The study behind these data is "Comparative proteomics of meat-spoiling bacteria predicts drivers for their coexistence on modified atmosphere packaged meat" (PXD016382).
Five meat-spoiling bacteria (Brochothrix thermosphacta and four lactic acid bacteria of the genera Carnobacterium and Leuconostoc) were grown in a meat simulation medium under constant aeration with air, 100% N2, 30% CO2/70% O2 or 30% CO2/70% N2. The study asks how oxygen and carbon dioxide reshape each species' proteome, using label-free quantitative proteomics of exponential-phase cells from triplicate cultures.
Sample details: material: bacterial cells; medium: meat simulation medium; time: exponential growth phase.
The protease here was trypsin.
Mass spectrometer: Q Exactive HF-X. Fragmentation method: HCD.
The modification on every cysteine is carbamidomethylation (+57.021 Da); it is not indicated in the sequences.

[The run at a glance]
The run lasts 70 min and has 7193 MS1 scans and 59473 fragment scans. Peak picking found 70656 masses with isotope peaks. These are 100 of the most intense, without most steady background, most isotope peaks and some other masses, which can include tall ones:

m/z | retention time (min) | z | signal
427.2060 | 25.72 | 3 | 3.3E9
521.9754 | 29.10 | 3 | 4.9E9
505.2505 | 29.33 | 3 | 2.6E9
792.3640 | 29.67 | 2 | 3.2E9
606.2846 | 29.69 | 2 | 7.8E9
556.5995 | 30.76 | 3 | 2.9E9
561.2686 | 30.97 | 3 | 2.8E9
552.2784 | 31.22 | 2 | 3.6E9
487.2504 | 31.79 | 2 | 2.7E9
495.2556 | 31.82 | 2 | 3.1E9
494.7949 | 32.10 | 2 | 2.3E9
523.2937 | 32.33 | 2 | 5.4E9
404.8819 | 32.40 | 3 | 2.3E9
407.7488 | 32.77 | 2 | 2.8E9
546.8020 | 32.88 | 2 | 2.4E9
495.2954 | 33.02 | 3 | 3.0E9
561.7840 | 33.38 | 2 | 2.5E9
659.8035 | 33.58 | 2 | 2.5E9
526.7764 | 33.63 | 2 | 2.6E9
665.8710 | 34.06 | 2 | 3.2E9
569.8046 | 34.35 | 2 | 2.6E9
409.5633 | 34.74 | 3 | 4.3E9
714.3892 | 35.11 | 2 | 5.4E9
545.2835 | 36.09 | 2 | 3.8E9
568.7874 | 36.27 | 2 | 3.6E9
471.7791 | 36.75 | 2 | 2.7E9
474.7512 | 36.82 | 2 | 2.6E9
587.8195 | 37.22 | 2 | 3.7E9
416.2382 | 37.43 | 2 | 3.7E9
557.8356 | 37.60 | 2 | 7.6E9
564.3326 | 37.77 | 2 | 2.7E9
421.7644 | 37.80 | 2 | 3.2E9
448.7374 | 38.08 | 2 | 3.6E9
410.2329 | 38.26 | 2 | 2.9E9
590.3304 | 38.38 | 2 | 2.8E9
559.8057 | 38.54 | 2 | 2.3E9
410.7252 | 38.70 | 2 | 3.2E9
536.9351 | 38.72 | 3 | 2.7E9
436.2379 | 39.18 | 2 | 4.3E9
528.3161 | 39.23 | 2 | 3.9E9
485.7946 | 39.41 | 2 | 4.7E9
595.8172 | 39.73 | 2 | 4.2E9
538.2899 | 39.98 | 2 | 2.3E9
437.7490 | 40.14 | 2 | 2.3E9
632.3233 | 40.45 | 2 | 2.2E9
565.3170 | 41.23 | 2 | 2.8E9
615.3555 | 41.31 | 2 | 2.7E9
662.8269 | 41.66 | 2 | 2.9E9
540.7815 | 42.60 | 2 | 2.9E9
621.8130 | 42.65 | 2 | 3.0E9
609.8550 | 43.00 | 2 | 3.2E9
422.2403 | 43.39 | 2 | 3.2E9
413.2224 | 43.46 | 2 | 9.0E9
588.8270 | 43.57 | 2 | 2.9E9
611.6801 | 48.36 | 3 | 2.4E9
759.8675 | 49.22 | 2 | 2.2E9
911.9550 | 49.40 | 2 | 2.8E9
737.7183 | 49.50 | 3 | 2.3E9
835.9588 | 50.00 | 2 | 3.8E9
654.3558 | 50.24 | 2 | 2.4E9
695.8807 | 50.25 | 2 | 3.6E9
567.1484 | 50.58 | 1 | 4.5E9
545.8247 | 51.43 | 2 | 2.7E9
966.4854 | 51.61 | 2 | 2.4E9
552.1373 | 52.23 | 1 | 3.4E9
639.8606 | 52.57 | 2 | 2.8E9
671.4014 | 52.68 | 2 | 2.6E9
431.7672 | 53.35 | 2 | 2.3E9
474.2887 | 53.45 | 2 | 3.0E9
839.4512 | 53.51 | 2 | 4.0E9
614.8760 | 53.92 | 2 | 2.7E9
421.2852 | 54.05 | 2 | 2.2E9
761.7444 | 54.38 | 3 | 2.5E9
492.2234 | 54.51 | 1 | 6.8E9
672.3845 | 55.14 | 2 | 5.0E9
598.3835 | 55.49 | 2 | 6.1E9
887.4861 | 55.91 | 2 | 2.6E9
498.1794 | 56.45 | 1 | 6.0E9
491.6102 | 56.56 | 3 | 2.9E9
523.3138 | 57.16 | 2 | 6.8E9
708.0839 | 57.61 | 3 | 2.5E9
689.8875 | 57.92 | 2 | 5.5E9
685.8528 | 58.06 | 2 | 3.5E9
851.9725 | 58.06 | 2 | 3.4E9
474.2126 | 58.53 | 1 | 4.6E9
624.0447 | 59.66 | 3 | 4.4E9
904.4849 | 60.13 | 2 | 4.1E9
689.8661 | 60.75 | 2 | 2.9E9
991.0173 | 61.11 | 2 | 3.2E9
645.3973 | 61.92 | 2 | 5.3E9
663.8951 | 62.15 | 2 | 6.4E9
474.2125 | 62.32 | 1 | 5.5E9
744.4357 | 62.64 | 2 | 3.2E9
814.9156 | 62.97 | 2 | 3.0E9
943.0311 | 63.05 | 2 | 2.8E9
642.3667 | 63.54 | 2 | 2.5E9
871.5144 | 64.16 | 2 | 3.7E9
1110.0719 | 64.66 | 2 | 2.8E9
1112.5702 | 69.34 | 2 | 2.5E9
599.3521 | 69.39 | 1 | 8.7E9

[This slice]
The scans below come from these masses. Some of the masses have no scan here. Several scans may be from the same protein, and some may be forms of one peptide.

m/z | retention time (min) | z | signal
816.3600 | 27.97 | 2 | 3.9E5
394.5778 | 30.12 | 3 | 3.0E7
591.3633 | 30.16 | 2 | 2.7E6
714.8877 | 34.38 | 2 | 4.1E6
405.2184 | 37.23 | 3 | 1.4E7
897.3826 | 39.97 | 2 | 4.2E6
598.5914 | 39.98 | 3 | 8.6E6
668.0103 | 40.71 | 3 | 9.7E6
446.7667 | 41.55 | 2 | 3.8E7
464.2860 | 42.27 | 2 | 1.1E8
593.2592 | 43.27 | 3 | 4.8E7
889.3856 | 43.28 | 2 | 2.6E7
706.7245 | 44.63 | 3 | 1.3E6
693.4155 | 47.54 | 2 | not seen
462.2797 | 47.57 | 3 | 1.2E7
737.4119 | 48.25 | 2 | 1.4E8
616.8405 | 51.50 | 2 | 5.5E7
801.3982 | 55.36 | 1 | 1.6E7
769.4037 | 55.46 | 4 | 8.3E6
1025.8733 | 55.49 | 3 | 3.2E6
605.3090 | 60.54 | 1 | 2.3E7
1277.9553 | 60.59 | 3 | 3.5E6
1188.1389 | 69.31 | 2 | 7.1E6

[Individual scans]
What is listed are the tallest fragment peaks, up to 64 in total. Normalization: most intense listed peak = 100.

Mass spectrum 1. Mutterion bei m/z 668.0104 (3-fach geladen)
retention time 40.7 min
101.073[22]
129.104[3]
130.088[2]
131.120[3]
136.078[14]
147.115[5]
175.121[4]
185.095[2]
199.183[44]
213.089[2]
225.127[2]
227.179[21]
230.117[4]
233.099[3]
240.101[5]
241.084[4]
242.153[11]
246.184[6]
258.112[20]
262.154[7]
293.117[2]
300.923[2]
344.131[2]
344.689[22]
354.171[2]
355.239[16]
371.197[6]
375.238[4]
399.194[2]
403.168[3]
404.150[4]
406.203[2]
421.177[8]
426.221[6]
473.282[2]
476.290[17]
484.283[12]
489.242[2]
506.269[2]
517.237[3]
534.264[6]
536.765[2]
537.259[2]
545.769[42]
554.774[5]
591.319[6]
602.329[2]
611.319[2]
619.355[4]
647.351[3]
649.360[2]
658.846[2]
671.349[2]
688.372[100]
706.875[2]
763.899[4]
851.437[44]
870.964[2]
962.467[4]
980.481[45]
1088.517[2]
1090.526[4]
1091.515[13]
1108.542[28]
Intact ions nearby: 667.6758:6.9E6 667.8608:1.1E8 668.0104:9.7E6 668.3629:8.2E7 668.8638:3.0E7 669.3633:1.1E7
Fragment annotation: {"y1 +K": 147.115, "y11^2": 649.360, "y12^2 +D": 706.875, "y13^2 +N": 763.899, "y15^2 +TL": 870.964, "y1-18": 129.104, "y1-17": 130.088, "b3-18": 344.131, "a2": 233.099, "imm(Q)": 101.073}
Ranked matches:
  EMTLNDGHTFVRPDQIK with an M+1 precursor (0.85)
  something unlisted (0.15)

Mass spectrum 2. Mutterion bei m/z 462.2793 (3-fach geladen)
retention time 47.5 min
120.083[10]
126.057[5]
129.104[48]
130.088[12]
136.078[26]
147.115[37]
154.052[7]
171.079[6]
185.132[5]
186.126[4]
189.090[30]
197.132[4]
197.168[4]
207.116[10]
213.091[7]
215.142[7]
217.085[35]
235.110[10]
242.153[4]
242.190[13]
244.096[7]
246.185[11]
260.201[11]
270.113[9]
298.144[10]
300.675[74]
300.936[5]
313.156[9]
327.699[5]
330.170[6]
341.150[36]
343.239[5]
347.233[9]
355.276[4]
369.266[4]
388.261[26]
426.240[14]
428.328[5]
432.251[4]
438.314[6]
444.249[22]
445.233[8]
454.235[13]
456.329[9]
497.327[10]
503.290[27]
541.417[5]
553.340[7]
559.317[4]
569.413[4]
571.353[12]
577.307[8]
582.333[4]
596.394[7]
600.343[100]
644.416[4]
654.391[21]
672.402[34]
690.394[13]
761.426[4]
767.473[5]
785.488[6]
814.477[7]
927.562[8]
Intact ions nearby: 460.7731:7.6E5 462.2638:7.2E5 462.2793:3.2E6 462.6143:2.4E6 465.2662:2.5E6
Fragment annotation: {"y1 +K": 147.115, "y2 +I": 260.201, "y4 +GA": 388.261, "y5 +D": 503.290, "y6 +P": 600.343, "y6^2": 300.675, "y8 +TL": 814.477, "y9 +I": 927.562, "b2 +SE": 217.085, "b3 +I": 330.170, "b5 +KI": 571.353, "b6 +T": 672.402, "b7 +L": 785.488, "y1-18": 129.104, "y1-17": 130.088, "y2-18": 242.190, "y6-18": 582.333, "b5-18": 553.340, "b6-18": 654.391, "b6-18^2": 327.699, "b7-18": 767.473, "a2": 189.090, "int. AI": 185.132, "int. IT-18": 197.132, "int. PD": 213.091, "int. IT": 215.142, "int. GAI": 242.153, "int. DGA": 244.096, "int. PDG": 270.113, "int. PDGA": 341.150, "int. KIT": 343.239, "int. IKI": 355.276, "int. PDGAI": 454.235}
Ranked matches:
  SEIKITLPDGAIK (0.99)

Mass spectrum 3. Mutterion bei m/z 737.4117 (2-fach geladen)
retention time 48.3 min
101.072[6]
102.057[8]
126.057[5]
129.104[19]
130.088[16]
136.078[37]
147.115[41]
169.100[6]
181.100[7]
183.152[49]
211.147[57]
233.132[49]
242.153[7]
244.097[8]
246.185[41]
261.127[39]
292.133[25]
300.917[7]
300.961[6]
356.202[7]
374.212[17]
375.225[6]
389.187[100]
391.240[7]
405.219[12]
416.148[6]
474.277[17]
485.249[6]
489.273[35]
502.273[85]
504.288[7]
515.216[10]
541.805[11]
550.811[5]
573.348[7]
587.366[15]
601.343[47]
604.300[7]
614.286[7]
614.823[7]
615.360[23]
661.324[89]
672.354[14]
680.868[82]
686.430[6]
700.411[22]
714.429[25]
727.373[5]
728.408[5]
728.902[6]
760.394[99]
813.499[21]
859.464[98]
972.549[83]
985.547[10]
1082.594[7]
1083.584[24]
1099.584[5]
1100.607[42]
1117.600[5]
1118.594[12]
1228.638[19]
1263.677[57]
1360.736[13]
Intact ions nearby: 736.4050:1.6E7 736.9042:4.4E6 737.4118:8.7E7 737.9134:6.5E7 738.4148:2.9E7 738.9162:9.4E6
Fragment annotation: {"y1 +K": 147.115, "y2 +V": 246.185, "y3 +E": 375.225, "y4 +N": 489.273, "y5 +D": 604.300, "y6 +G": 661.324, "y7 +V": 760.394, "y8 +V": 859.464, "y9 +L": 972.549, "y10 +Q": 1100.607, "y10^2": 550.811, "y11 +Y": 1263.677, "y12 +P": 1360.736, "y12^2": 680.868, "b2 +IP": 211.147, "b3 +Y": 374.212, "b4 +Q": 502.273, "b5 +L": 615.360, "b6 +V": 714.429, "b7 +V": 813.499, "b9 +GD": 985.547, "b10 +N": 1099.584, "b11 +E": 1228.638, "y1-18": 129.104, "y1-17": 130.088, "y10-18": 1082.594, "y10-17": 1083.584, "y10-18^2": 541.805, "y12-17^2": 672.354, "b3-18": 356.202, "b4-17": 485.249, "a2": 183.152, "a4": 474.277, "a5": 587.366, "a6": 686.430, "precursor-18^2": 728.408, "precursor-17^2": 728.902, "int. PY-28": 233.132, "int. QL": 242.153, "int. NE": 244.097, "int. PY": 261.127, "int. YQ": 292.133, "int. PYQ": 389.187, "int. YQL": 405.219, "int. GDNE": 416.148, "int. YQLV": 504.288, "int. PYQLV": 601.343, "int. PYQLVV": 700.411, "imm(Q)": 101.072, "imm(E)": 102.057, "imm(Y)": 136.078}
Ranked matches:
  IPYQLVVGDNEVK (0.99)

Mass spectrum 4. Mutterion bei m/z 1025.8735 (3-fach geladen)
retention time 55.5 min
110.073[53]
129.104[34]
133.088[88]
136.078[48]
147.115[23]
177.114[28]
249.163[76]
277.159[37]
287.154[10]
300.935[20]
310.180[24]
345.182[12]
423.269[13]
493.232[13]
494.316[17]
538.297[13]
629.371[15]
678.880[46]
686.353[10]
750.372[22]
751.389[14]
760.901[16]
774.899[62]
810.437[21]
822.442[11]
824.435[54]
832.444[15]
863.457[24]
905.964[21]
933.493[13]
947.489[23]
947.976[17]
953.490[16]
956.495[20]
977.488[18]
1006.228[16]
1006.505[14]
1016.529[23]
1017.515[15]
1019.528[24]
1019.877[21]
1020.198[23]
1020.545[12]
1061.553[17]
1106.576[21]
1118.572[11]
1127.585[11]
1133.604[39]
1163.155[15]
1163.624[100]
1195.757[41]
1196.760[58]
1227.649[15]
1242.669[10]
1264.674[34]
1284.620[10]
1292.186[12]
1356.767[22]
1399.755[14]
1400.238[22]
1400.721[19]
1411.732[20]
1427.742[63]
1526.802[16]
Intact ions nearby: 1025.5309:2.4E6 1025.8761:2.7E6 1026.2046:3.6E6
Fragment annotation: {"y1 +K": 147.115, "y2 +Y": 310.180, "y3 +L": 423.269, "y4 +D": 538.297, "y7 +ANV": 822.442, "y8 +M": 953.490, "y10 +PI": 1163.624, "y11 +T": 1264.674, "y12 +Y": 1427.742, "y13 +V": 1526.802, "y14^2 +H": 832.444, "y17^2 +GYQ": 1006.505, "y19^2 +SL": 1106.576, "y21^2 +EI": 1227.649, "b2 +YI": 277.159, "b4 +TD": 493.232, "b6 +KE": 750.372, "b7 +I": 863.457, "b12": 1411.732, "b13^2 +H": 774.899, "b14^2 +V": 824.435, "b15^2 +Y": 905.964, "b16^2 +T": 956.495, "b18^2 +PI": 1061.553, "y1-18": 129.104, "b16-18^2": 947.489, "b16-17^2": 947.976, "b19-17^2": 1118.572, "a2": 249.163, "precursor-18^3": 1019.528, "precursor-17^3": 1019.877, "int. TDK": 345.182, "imm(H)": 110.073, "imm(Y)": 136.078}
Ranked matches:
  YITDKEISLGYQHVYTPIMANVDLYK with an M+1 precursor (0.99)

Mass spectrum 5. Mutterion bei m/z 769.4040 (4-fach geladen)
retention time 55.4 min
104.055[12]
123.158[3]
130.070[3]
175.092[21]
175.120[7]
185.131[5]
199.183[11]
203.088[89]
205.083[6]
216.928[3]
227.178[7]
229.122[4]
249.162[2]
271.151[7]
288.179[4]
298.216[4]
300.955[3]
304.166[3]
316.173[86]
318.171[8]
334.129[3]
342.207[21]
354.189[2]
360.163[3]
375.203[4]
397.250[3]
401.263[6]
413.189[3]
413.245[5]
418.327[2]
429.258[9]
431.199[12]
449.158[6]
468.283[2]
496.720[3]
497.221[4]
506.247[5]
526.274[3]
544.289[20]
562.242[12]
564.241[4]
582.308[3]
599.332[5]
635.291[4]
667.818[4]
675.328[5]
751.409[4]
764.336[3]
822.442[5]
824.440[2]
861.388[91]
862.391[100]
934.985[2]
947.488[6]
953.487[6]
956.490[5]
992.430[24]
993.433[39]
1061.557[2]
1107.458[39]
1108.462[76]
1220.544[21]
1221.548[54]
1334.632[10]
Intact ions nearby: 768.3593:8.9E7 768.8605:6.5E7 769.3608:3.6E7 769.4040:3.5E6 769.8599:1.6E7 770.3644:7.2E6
Fragment annotation: {"y6": 751.409, "y7 +A": 822.442, "y8 +M": 953.487, "y10^2 +PI": 582.308, "b14^2": 824.440, "b16^2 +YT": 956.490, "b18^2 +PI": 1061.557, "b16-18^2": 947.488, "a2": 249.162, "imm(M)": 104.055}
Ranked matches:
  YITDKEISLGYQHVYTPIMANVDLYK (0.45)
  something unlisted (0.55)
Looks chimeric with: MAILDMPEEMAER/2 at m/z 768.36, with y1 175.120, b2 203.088, y2 304.166, b3 316.173, y3 375.203, b4 429.258, y4 506.247, b5 544.289, y5 635.291, b6 675.328, y6 764.336, y7 861.388, y8 992.430, y9 1107.458, y10 1220.544

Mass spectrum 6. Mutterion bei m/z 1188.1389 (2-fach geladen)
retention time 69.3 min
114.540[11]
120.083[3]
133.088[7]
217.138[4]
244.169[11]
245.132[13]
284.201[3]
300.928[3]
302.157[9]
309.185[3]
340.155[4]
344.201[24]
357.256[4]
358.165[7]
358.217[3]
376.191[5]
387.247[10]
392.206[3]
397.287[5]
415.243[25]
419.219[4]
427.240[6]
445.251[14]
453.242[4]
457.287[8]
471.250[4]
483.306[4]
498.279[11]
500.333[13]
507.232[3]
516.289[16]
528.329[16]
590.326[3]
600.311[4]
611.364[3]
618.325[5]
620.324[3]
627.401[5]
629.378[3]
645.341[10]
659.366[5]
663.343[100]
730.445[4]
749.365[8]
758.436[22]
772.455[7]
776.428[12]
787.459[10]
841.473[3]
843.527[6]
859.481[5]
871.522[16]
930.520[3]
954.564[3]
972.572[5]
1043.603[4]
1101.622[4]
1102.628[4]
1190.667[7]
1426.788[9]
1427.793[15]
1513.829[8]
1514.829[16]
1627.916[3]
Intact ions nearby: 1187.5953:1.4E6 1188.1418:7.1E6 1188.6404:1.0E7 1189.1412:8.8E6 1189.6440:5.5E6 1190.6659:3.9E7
Fragment annotation: {"y2 +PK": 244.169, "y3 +L": 357.256, "y6 +PFW": 787.459, "y10": 1101.622, "y13 +PEV": 1426.788, "y14 +S": 1513.829, "b3 +ELD": 358.165, "b4 +L": 471.250, "b5 +F": 618.325, "b6 +M": 749.365, "b3-18": 340.155, "b4-18": 453.242, "b5-18": 600.311, "a5": 590.326, "imm(F)": 120.083, "y10 M+1": 1102.628, "y13 M+1": 1427.793}
Ranked matches:
  ELDLFMISPEVGSGLPFWLPK (0.90)

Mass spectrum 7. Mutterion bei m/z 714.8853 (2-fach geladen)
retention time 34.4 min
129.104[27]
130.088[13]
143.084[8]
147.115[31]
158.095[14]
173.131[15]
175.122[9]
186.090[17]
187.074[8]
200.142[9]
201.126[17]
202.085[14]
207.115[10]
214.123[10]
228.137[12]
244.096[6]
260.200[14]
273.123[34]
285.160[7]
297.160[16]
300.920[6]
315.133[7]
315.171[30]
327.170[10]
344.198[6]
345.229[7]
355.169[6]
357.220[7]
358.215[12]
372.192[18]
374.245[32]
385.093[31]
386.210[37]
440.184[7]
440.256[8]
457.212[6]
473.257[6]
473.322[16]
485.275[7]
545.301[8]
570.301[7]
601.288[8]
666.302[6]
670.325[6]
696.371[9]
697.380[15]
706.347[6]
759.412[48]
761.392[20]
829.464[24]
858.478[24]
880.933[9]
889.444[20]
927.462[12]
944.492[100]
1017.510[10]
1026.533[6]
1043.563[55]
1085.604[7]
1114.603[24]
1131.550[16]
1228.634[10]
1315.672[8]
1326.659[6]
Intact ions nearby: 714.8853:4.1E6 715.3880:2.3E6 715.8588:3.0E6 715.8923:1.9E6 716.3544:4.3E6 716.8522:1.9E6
Fragment annotation: {"y1 +K": 147.115, "y2 +L": 260.200, "y3 +N": 374.245, "y6^2 +NQV": 358.215, "y7 +N": 829.464, "y8 +D": 944.492, "y9 +V": 1043.563, "y10 +A": 1114.603, "y11 +N": 1228.634, "y12 +S": 1315.672, "b2 +IS": 201.126, "b3 +N": 315.171, "b4 +A": 386.210, "b5 +V": 485.275, "y1-18": 129.104, "y1-17": 130.088, "y3-17": 357.220, "y8-17": 927.462, "y9-17": 1026.533, "b3-18": 297.160, "a2": 173.131, "int. NA-28": 158.095, "int. NA": 186.090, "int. QV-28": 200.142, "int. SN": 202.085, "int. VN": 214.123, "int. QV": 228.137, "int. SNA": 273.123, "int. NAV": 285.160, "int. SNAV": 372.192}
Ranked matches:
  ISNAVDNNQVNLK (0.99)
Looks chimeric with: DAINQQTDAEGLR/2 at m/z 715.85, with y1 175.122, b2 187.074, y3 345.229, b6 670.325, y7 761.392, y8 889.444, y9 1017.510, y10 1131.550

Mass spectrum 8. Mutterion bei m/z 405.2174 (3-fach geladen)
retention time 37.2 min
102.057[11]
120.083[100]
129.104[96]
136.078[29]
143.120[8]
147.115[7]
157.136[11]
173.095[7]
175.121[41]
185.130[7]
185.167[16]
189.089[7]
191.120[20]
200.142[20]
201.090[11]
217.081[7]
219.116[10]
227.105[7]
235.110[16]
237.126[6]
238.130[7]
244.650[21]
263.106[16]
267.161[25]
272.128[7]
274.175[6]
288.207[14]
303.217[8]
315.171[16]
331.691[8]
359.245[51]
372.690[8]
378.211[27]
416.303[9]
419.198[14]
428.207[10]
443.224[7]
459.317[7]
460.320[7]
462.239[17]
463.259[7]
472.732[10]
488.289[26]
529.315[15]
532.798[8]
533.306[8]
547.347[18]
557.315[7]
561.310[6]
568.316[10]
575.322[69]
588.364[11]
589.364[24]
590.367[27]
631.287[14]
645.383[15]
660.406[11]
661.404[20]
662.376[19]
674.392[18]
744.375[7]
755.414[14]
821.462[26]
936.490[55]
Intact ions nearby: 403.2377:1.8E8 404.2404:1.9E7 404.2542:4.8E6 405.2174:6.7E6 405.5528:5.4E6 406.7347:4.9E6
Fragment annotation: {"y1 +R": 175.121, "y3 +MH": 443.224, "y5 +GM": 631.287, "y6 +L": 744.375, "y6^2": 372.690, "y8^2 +AE": 472.732, "y7-18^2": 428.207, "imm(E)": 102.057}
Ranked matches:
  RIAELGMMHR (0.60)
  something unlisted (0.40)

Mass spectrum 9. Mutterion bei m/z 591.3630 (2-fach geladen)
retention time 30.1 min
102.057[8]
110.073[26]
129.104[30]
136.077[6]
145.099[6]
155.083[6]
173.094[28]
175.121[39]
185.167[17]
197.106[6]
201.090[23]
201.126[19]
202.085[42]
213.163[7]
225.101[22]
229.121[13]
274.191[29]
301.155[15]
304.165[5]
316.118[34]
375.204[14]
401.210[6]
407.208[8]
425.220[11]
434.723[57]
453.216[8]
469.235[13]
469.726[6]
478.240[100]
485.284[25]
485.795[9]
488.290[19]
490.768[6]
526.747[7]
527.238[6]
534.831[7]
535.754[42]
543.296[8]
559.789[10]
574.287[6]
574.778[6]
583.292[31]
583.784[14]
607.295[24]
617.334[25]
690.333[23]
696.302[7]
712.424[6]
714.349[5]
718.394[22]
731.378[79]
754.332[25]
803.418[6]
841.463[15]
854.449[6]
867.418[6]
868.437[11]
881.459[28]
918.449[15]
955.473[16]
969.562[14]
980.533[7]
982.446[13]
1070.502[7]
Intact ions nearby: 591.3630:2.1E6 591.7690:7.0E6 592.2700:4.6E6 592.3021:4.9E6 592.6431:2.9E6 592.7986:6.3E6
Fragment annotation: {"y1 +R": 175.121, "y2 +V": 274.191, "y6": 712.424, "y7 +E": 841.463, "y8 +K": 969.562, "y8^2": 485.284, "b2 +IV": 213.163, "a2": 185.167, "imm(E)": 102.057}
Ranked matches:
  IVKENNPIVR (0.90)
Looks chimeric with: AEDIM[Oxidation]AM[Oxidation]DVR/2 at m/z 591.77, with b2 201.090, b3 316.118, y5 607.295, y6 754.332, y7 867.418, y8 982.446

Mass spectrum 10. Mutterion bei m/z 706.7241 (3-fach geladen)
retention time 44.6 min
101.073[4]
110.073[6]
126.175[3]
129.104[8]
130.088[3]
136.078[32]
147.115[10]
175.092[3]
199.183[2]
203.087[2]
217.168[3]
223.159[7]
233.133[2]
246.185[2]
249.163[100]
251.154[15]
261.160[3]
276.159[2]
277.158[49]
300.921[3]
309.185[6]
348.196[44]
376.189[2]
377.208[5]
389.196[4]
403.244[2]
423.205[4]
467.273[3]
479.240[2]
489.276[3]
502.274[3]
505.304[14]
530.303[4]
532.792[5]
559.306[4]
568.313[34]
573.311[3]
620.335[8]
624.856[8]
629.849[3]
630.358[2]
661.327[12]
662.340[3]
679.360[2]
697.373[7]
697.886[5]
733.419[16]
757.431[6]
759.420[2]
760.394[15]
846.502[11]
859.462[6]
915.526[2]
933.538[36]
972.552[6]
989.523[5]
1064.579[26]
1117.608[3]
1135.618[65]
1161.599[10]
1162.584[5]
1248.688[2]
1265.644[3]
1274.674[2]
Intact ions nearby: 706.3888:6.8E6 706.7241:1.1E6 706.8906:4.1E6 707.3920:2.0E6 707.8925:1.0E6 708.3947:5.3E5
Fragment annotation: {"y1 +K": 147.115, "y2 +V": 246.185, "y4 +NE": 489.276, "y6 +GD": 661.327, "y7 +V": 760.394, "y8 +V": 859.462, "y9 +L": 972.552, "b7": 757.431, "b10^2 +PYQ": 573.311, "b11^2 +L": 629.849, "y1-18": 129.104, "y1-17": 130.088, "imm(Q)": 101.073, "imm(Y)": 136.078}
Ranked matches:
  ASQTQKIPYQLVVGDNEVK with an M+1 precursor (0.90)

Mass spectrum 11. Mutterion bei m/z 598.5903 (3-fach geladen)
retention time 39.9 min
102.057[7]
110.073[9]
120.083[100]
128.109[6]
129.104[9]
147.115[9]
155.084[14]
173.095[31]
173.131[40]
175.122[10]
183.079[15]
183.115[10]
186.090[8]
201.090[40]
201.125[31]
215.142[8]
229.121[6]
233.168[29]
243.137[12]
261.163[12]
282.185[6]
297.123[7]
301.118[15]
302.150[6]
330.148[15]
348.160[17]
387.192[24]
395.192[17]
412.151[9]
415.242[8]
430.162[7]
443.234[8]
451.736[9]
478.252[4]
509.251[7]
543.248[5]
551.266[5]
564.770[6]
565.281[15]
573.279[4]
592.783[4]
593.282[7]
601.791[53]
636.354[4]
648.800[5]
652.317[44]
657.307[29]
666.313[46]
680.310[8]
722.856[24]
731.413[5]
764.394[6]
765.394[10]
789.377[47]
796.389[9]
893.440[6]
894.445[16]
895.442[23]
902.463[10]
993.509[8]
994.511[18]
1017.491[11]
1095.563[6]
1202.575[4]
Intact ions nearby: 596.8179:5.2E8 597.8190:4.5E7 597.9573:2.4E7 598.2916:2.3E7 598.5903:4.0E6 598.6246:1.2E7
Fragment annotation: {"y1 +K": 147.115, "y5": 680.310, "y1-18": 129.104, "imm(F)": 120.083}
Ranked matches:
  NTDKYFDDDAM[Oxidation]WEK (0.60)
  something unlisted (0.40)

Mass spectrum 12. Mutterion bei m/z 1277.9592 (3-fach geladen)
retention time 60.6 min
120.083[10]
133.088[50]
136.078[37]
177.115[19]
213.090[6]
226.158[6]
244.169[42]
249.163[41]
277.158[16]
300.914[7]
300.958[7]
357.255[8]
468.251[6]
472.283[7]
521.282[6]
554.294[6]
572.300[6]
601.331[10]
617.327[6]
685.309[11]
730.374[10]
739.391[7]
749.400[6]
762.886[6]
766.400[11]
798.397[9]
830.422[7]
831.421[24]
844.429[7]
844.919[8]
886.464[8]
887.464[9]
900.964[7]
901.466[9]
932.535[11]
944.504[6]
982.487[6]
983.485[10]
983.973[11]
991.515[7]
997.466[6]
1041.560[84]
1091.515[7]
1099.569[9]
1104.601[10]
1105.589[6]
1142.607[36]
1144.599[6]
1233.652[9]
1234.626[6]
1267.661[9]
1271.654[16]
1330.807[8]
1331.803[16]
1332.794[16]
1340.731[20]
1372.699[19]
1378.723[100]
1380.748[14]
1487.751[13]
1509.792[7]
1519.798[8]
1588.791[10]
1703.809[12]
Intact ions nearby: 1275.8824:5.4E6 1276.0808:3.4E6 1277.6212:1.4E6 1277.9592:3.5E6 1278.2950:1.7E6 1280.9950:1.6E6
Fragment annotation: {"y2 +PK": 244.169, "y3 +L": 357.255, "y4 +D": 472.283, "y5 +E": 601.331, "y6 +E": 730.374, "y7 +T": 831.421, "y8 +I": 944.504, "y9 +P": 1041.560, "y9^2": 521.282, "y10 +T": 1142.607, "y11 +E": 1271.654, "y12 +T": 1372.699, "y14 +TD": 1588.791, "y15 +D": 1703.809, "b2 +LY": 277.158, "b6": 739.391, "b7 +F": 886.464, "b10 +GVG": 1099.569, "b12 +PA": 1267.661, "b13 +I": 1380.748, "b14 +E": 1509.792, "b17^2 +SGF": 900.964, "b18^2 +Y": 982.487, "y2-18": 226.158, "a2": 249.163, "int. PD": 213.090, "int. PITEED": 685.309, "imm(F)": 120.083, "imm(Y)": 136.078, "b7 M+1": 887.464, "b17^2 M+1": 901.466}
Ranked matches:
  LYPDIHFGVGPAIESGFYYDTDTETPITEEDLPK with an M+2 precursor (0.99)

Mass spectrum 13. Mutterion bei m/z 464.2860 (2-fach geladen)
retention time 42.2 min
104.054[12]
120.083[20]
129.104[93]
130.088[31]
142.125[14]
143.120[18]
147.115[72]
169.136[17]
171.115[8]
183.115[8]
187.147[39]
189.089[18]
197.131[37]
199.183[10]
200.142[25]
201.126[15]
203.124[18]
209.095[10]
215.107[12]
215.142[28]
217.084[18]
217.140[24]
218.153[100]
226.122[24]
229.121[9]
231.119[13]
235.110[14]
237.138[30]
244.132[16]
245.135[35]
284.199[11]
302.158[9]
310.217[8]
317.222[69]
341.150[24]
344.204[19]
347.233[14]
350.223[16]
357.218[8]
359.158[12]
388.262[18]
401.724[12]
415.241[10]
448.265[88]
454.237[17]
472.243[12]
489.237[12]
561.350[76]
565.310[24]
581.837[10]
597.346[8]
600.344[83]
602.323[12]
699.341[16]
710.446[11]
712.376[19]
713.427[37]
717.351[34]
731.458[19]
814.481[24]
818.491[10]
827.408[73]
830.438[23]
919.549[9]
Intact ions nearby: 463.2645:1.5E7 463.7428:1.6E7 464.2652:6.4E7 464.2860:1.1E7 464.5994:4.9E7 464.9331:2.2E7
Compared with scan 2, the neutral mass is about 457.26 Da lighter. Shared peaks include scan 2's y1, y4, y6 and y8. Moved by the same mass: that scan's b6 to 215.142 (b2 here).
Fragment annotation: {"y1 +K": 147.115, "y4 +GAI": 388.262, "y6 +PD": 600.344, "y7 +L": 713.427, "y7^2": 357.218, "y8 +T": 814.481, "b2 +IT": 215.142, "y1-18": 129.104, "y1-17": 130.088, "b2-18": 197.131, "b3-18": 310.217, "a2": 187.147, "int. PDGA": 341.150, "int. PDGAI": 454.237}
Ranked matches:
  ITLPDGAIK (0.90)
  ITLPDGIAK (0.10)
Looks chimeric with: IDKDTSGLLMVAK/3 at m/z 464.27, with y2 218.153, b2 229.121, y3 317.222, y4 448.265, b4 472.243, y5 561.350, b7 717.351, y7 731.458, y8 818.491, b8 830.438

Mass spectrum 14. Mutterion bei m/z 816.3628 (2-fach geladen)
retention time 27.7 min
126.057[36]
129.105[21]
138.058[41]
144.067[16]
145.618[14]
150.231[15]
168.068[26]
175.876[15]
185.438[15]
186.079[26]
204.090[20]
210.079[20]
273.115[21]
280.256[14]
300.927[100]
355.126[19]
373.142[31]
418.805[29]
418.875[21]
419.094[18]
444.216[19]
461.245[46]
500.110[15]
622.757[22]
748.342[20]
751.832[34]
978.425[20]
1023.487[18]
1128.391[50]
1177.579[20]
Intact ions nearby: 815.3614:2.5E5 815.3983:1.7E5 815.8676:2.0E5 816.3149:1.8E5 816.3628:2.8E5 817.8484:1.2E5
Fragment annotation: none
Ranked matches: no reliable match

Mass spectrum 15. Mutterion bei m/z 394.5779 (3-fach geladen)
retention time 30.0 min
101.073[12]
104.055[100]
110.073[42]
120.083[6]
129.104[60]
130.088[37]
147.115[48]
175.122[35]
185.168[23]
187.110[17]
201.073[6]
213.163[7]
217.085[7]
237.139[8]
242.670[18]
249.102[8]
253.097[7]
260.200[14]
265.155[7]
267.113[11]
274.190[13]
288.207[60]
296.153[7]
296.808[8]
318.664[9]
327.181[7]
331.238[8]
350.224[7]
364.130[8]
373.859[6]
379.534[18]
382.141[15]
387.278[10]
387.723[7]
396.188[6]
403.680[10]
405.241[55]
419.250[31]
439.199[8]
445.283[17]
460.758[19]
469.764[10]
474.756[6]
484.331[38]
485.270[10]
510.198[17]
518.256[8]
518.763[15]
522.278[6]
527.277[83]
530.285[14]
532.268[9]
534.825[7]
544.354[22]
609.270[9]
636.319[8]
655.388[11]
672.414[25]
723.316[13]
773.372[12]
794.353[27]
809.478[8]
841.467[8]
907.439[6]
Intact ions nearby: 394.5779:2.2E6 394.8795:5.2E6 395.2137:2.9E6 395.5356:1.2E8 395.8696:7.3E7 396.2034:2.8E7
Same neutral mass as scan 9, in a different charge state and at about the same time. The peaks in common include that scan's b2, y1, y2 and y7.
Fragment annotation: {"y1 +R": 175.122, "y2 +V": 274.190, "y3 +I": 387.278, "y4 +P": 484.331, "y4^2": 242.670, "y7 +ENN": 841.467, "y9^2 +VK": 534.825, "b2 +IV": 213.163, "a2": 185.168}
Ranked matches:
  IVKENNPIVR (0.90)
Looks chimeric with: MDEHQVNALK/3 at m/z 395.54, with y1 147.115, y2 260.200, y3 331.238, y4 445.283, y5 544.354, y6 672.414, y7 809.478

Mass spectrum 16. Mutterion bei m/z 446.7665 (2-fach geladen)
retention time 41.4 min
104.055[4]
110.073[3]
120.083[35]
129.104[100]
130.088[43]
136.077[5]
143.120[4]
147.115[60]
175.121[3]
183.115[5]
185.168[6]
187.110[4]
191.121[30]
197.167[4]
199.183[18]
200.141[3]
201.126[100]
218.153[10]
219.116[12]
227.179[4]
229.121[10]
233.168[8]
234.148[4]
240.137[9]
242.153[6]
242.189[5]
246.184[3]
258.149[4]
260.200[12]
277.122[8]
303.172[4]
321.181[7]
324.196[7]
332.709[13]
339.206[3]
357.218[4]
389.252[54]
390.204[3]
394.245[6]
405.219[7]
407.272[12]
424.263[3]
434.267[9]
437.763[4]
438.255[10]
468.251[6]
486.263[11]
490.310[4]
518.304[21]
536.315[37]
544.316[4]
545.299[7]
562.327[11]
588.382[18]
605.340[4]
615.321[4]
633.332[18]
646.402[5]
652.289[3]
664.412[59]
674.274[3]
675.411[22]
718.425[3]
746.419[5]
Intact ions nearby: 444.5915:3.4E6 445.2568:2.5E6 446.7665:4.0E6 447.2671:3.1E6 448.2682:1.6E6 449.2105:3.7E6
Fragment annotation: {"y1 +K": 147.115, "y2 +I": 260.200, "y3 +F": 407.272, "y4 +E": 536.315, "y5 +K": 664.412, "y5^2": 332.709, "y6^2 +L": 389.252, "b2 +DL": 229.121, "b3 +K": 357.218, "b4 +E": 486.263, "b5 +F": 633.332, "b6 +I": 746.419, "y1-18": 129.104, "y1-17": 130.088, "y2-18": 242.189, "y4-18": 518.304, "y5-18": 646.402, "y5-17^2": 324.196, "b3-18": 339.206, "b4-18": 468.251, "b5-18": 615.321, "a2": 201.126, "a5": 605.340, "a6": 718.425, "precursor-18^2": 437.763, "precursor-17^2": 438.255, "int. KE-18": 240.137, "int. KE": 258.149, "int. EF": 277.122, "int. KEF": 405.219, "imm(F)": 120.083}
Ranked matches:
  DLKEFIK (0.99)

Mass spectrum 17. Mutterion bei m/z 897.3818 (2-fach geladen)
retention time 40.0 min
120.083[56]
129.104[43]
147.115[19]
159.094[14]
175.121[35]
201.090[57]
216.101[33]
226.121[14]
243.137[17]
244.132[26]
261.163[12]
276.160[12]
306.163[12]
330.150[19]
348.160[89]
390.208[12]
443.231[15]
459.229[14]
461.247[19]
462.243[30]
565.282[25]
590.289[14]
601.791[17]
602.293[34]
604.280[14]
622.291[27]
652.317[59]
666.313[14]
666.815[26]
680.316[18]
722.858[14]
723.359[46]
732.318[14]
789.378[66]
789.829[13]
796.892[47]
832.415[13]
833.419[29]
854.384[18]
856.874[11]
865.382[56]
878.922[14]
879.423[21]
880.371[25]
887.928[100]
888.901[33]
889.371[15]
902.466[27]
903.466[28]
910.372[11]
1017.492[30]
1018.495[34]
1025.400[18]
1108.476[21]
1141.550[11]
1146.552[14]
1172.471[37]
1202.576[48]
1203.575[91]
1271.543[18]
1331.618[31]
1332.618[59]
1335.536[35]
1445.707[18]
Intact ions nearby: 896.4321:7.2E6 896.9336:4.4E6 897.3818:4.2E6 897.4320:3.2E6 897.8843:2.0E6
Fragment annotation: {"y1 +K": 147.115, "y2 +E": 276.160, "y3 +W": 462.243, "y5 +AM[Oxidation]": 680.316, "y7 +DD": 910.372, "y8 +D": 1025.400, "y9 +F": 1172.471, "y10 +Y": 1335.536, "y11^2 +K": 732.318, "y12^2 +D": 789.829, "b2 +NT": 216.101, "b4 +DK": 459.229, "b5 +Y": 622.291, "y1-18": 129.104, "y9-64": 1108.476, "y10-64": 1271.543, "b5-18": 604.280, "precursor-64^2": 865.382, "imm(F)": 120.083, "imm(W)": 159.094}
Ranked matches:
  NTDKYFDDDAM[Oxidation]WEK (0.99)
Looks chimeric with: EAFLEGQDIHSSTAMR/2 at m/z 896.43, with y1 175.121, b2 201.090, y2 306.163, b3 348.160, b4 461.247, y5 565.282, b5 590.289, y6 652.317, y7 789.378, y8 902.466, y9 1017.492, y11 1202.576, y12 1331.618

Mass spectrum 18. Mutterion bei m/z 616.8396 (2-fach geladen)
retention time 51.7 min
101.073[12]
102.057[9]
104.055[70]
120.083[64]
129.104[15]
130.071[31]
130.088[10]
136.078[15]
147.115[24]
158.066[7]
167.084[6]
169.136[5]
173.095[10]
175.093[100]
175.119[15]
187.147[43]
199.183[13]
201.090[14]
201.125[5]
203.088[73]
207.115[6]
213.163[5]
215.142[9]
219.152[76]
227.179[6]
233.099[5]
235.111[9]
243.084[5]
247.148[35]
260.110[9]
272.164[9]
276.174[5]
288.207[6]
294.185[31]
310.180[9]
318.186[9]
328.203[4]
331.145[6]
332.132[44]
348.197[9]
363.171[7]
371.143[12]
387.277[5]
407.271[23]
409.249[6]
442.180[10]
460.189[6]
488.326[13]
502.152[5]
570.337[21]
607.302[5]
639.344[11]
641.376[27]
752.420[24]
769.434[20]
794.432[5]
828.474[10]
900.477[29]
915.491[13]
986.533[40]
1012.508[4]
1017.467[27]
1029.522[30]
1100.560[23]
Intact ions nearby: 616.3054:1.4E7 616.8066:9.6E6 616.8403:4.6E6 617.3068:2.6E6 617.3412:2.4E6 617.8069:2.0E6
Fragment annotation: {"y1 +K": 147.115, "y2 +Y": 310.180, "y3 +V": 409.249, "y5 +TE": 639.344, "y7 +YL": 915.491, "y8 +A": 986.533, "b2 +FV": 247.148, "b3 +A": 318.186, "y1-18": 129.104, "y1-17": 130.088, "a2": 219.152, "int. AYL": 348.197, "imm(E)": 102.057, "imm(F)": 120.083, "imm(Y)": 136.078}
Ranked matches:
  FVAYLTEVYK (0.99)
Looks chimeric with: MAEMQAYLFK/2 at m/z 616.31, with b2 203.088, y2 294.185, b3 332.132, y3 407.271, y4 570.337, y5 641.376, y6 769.434, y7 900.477, y8 1029.522, y9 1100.560

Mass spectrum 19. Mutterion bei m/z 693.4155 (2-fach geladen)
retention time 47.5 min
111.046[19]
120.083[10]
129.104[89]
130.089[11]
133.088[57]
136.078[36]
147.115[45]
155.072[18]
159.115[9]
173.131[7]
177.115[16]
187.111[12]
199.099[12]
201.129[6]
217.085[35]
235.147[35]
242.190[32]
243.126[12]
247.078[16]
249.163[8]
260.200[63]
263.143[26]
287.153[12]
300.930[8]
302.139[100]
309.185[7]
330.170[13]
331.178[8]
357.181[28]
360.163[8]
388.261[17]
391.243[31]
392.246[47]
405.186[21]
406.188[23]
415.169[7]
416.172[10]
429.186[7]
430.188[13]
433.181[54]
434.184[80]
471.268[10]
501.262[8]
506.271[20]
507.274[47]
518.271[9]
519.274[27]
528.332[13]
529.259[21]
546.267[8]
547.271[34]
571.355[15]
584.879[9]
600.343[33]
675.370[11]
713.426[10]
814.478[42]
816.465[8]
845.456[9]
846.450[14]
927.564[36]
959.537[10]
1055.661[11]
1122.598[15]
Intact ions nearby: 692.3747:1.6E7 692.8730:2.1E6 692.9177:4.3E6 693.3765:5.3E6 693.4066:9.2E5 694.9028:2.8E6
Fragment annotation: {"y1 +K": 147.115, "y2 +I": 260.200, "y4 +GA": 388.261, "y6 +PD": 600.343, "y7 +L": 713.426, "y8 +T": 814.478, "y9 +I": 927.564, "y10 +K": 1055.661, "y10^2": 528.332, "y11^2 +I": 584.879, "b2 +SE": 217.085, "b3 +I": 330.170, "b5 +KI": 571.355, "y1-18": 129.104, "y1-17": 130.089, "y2-18": 242.190, "int. DGAI": 357.181}
Ranked matches:
  SEIKITLPDGAIK with an M+1 precursor (0.99)

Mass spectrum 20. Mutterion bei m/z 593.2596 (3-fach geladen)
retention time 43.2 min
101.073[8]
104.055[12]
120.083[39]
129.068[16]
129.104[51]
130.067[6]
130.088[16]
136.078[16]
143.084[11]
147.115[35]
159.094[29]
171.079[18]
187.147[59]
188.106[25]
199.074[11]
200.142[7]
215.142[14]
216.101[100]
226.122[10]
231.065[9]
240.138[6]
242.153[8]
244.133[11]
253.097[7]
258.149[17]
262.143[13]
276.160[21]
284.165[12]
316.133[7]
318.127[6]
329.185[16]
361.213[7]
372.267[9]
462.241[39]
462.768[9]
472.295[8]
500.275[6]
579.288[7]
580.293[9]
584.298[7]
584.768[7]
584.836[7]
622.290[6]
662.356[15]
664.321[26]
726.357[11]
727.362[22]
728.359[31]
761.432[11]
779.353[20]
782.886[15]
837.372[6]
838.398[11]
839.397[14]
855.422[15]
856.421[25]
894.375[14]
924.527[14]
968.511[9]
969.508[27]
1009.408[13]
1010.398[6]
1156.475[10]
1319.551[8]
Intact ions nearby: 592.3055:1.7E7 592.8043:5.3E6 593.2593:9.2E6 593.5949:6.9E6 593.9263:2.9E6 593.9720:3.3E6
Relative to scan 17, this peptide measures about 15.99 Da lighter. The peaks in common include scan 17's b2, b5, y1, y2 and y3. Moved by the same mass: that scan's y5 to 664.321, y7 to 894.375, y8 to 1009.408, y9 to 1156.475, y10 to 1319.551.
Fragment annotation: {"y1 +K": 147.115, "y2 +E": 276.160, "y3 +W": 462.241, "y5 +AM": 664.321, "y6 +D": 779.353, "y7 +D": 894.375, "y8 +D": 1009.408, "y9 +F": 1156.475, "y10 +Y": 1319.551, "b2 +NT": 216.101, "b5 +DKY": 622.290, "y1-18": 129.104, "y1-17": 130.088, "y2-18": 258.149, "b2-17": 199.074, "a2": 188.106, "int. DD": 231.065, "int. DK": 244.133, "int. WE": 316.133, "imm(M)": 104.055, "imm(F)": 120.083, "imm(Y)": 136.078, "imm(W)": 159.094}
Ranked matches:
  NTDKYFDDDAMWEK (0.99)
Looks chimeric with: TNIQFSMVDK/2 at m/z 591.80, with y2 262.143, b3 329.185, y3 361.213, y5 579.288, y6 726.357

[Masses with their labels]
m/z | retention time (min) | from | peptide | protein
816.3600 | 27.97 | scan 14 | unlabelled | -
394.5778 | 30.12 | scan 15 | IVKENNPIVR | thrS
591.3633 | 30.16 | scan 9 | IVKENNPIVR | thrS
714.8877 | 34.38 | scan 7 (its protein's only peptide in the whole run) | ISNAVDNNQVNLK | HTH cro/C1-type domain-containing protein (A0A7Z8CZA7) (rests on one peptide)
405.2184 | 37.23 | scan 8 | RIAELGMMHR (uncertain) | thrS, if the peptide is right
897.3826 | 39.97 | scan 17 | NTDKYFDDDAM[Oxidation]WEK | thrS
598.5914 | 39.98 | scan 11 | NTDKYFDDDAM[Oxidation]WEK (uncertain) | thrS, if the peptide is right
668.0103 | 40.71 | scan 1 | EMTLNDGHTFVRPDQIK with an M+1 precursor | thrS
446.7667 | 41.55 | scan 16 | DLKEFIK | thrS
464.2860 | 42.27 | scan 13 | ITLPDGAIK | thrS
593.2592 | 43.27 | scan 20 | NTDKYFDDDAMWEK | thrS
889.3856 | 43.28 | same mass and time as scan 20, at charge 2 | NTDKYFDDDAMWEK | thrS
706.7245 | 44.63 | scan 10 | ASQTQKIPYQLVVGDNEVK with an M+1 precursor | thrS
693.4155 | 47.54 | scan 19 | SEIKITLPDGAIK with an M+1 precursor | thrS
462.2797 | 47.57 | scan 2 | SEIKITLPDGAIK | thrS
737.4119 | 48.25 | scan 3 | IPYQLVVGDNEVK | thrS
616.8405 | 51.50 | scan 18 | FVAYLTEVYK | thrS
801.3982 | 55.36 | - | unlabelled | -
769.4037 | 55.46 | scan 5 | YITDKEISLGYQHVYTPIMANVDLYK (only a guess) | thrS, if the peptide is right
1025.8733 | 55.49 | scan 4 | YITDKEISLGYQHVYTPIMANVDLYK with an M+1 precursor | thrS
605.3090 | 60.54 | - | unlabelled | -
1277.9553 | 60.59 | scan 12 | LYPDIHFGVGPAIESGFYYDTDTETPITEEDLPK with an M+2 precursor | thrS
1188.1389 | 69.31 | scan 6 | ELDLFMISPEVGSGLPFWLPK | thrS

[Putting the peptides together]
- Scans 1, 2, 3, 4, 6, 9, 10, 12, 13, 15, 16, 17, 18, 19 and 20: 12 peptides of Threonine--tRNA ligase (thrS, A0A2R7ZZW9). These scans cover residues 2-14, 88-121, 129-138, 227-233, 249-269, 280-305, 380-396, 429-442, 528-537 and 592-610 of its 645 residues. Scans 5, 8 and 11 may belong here too.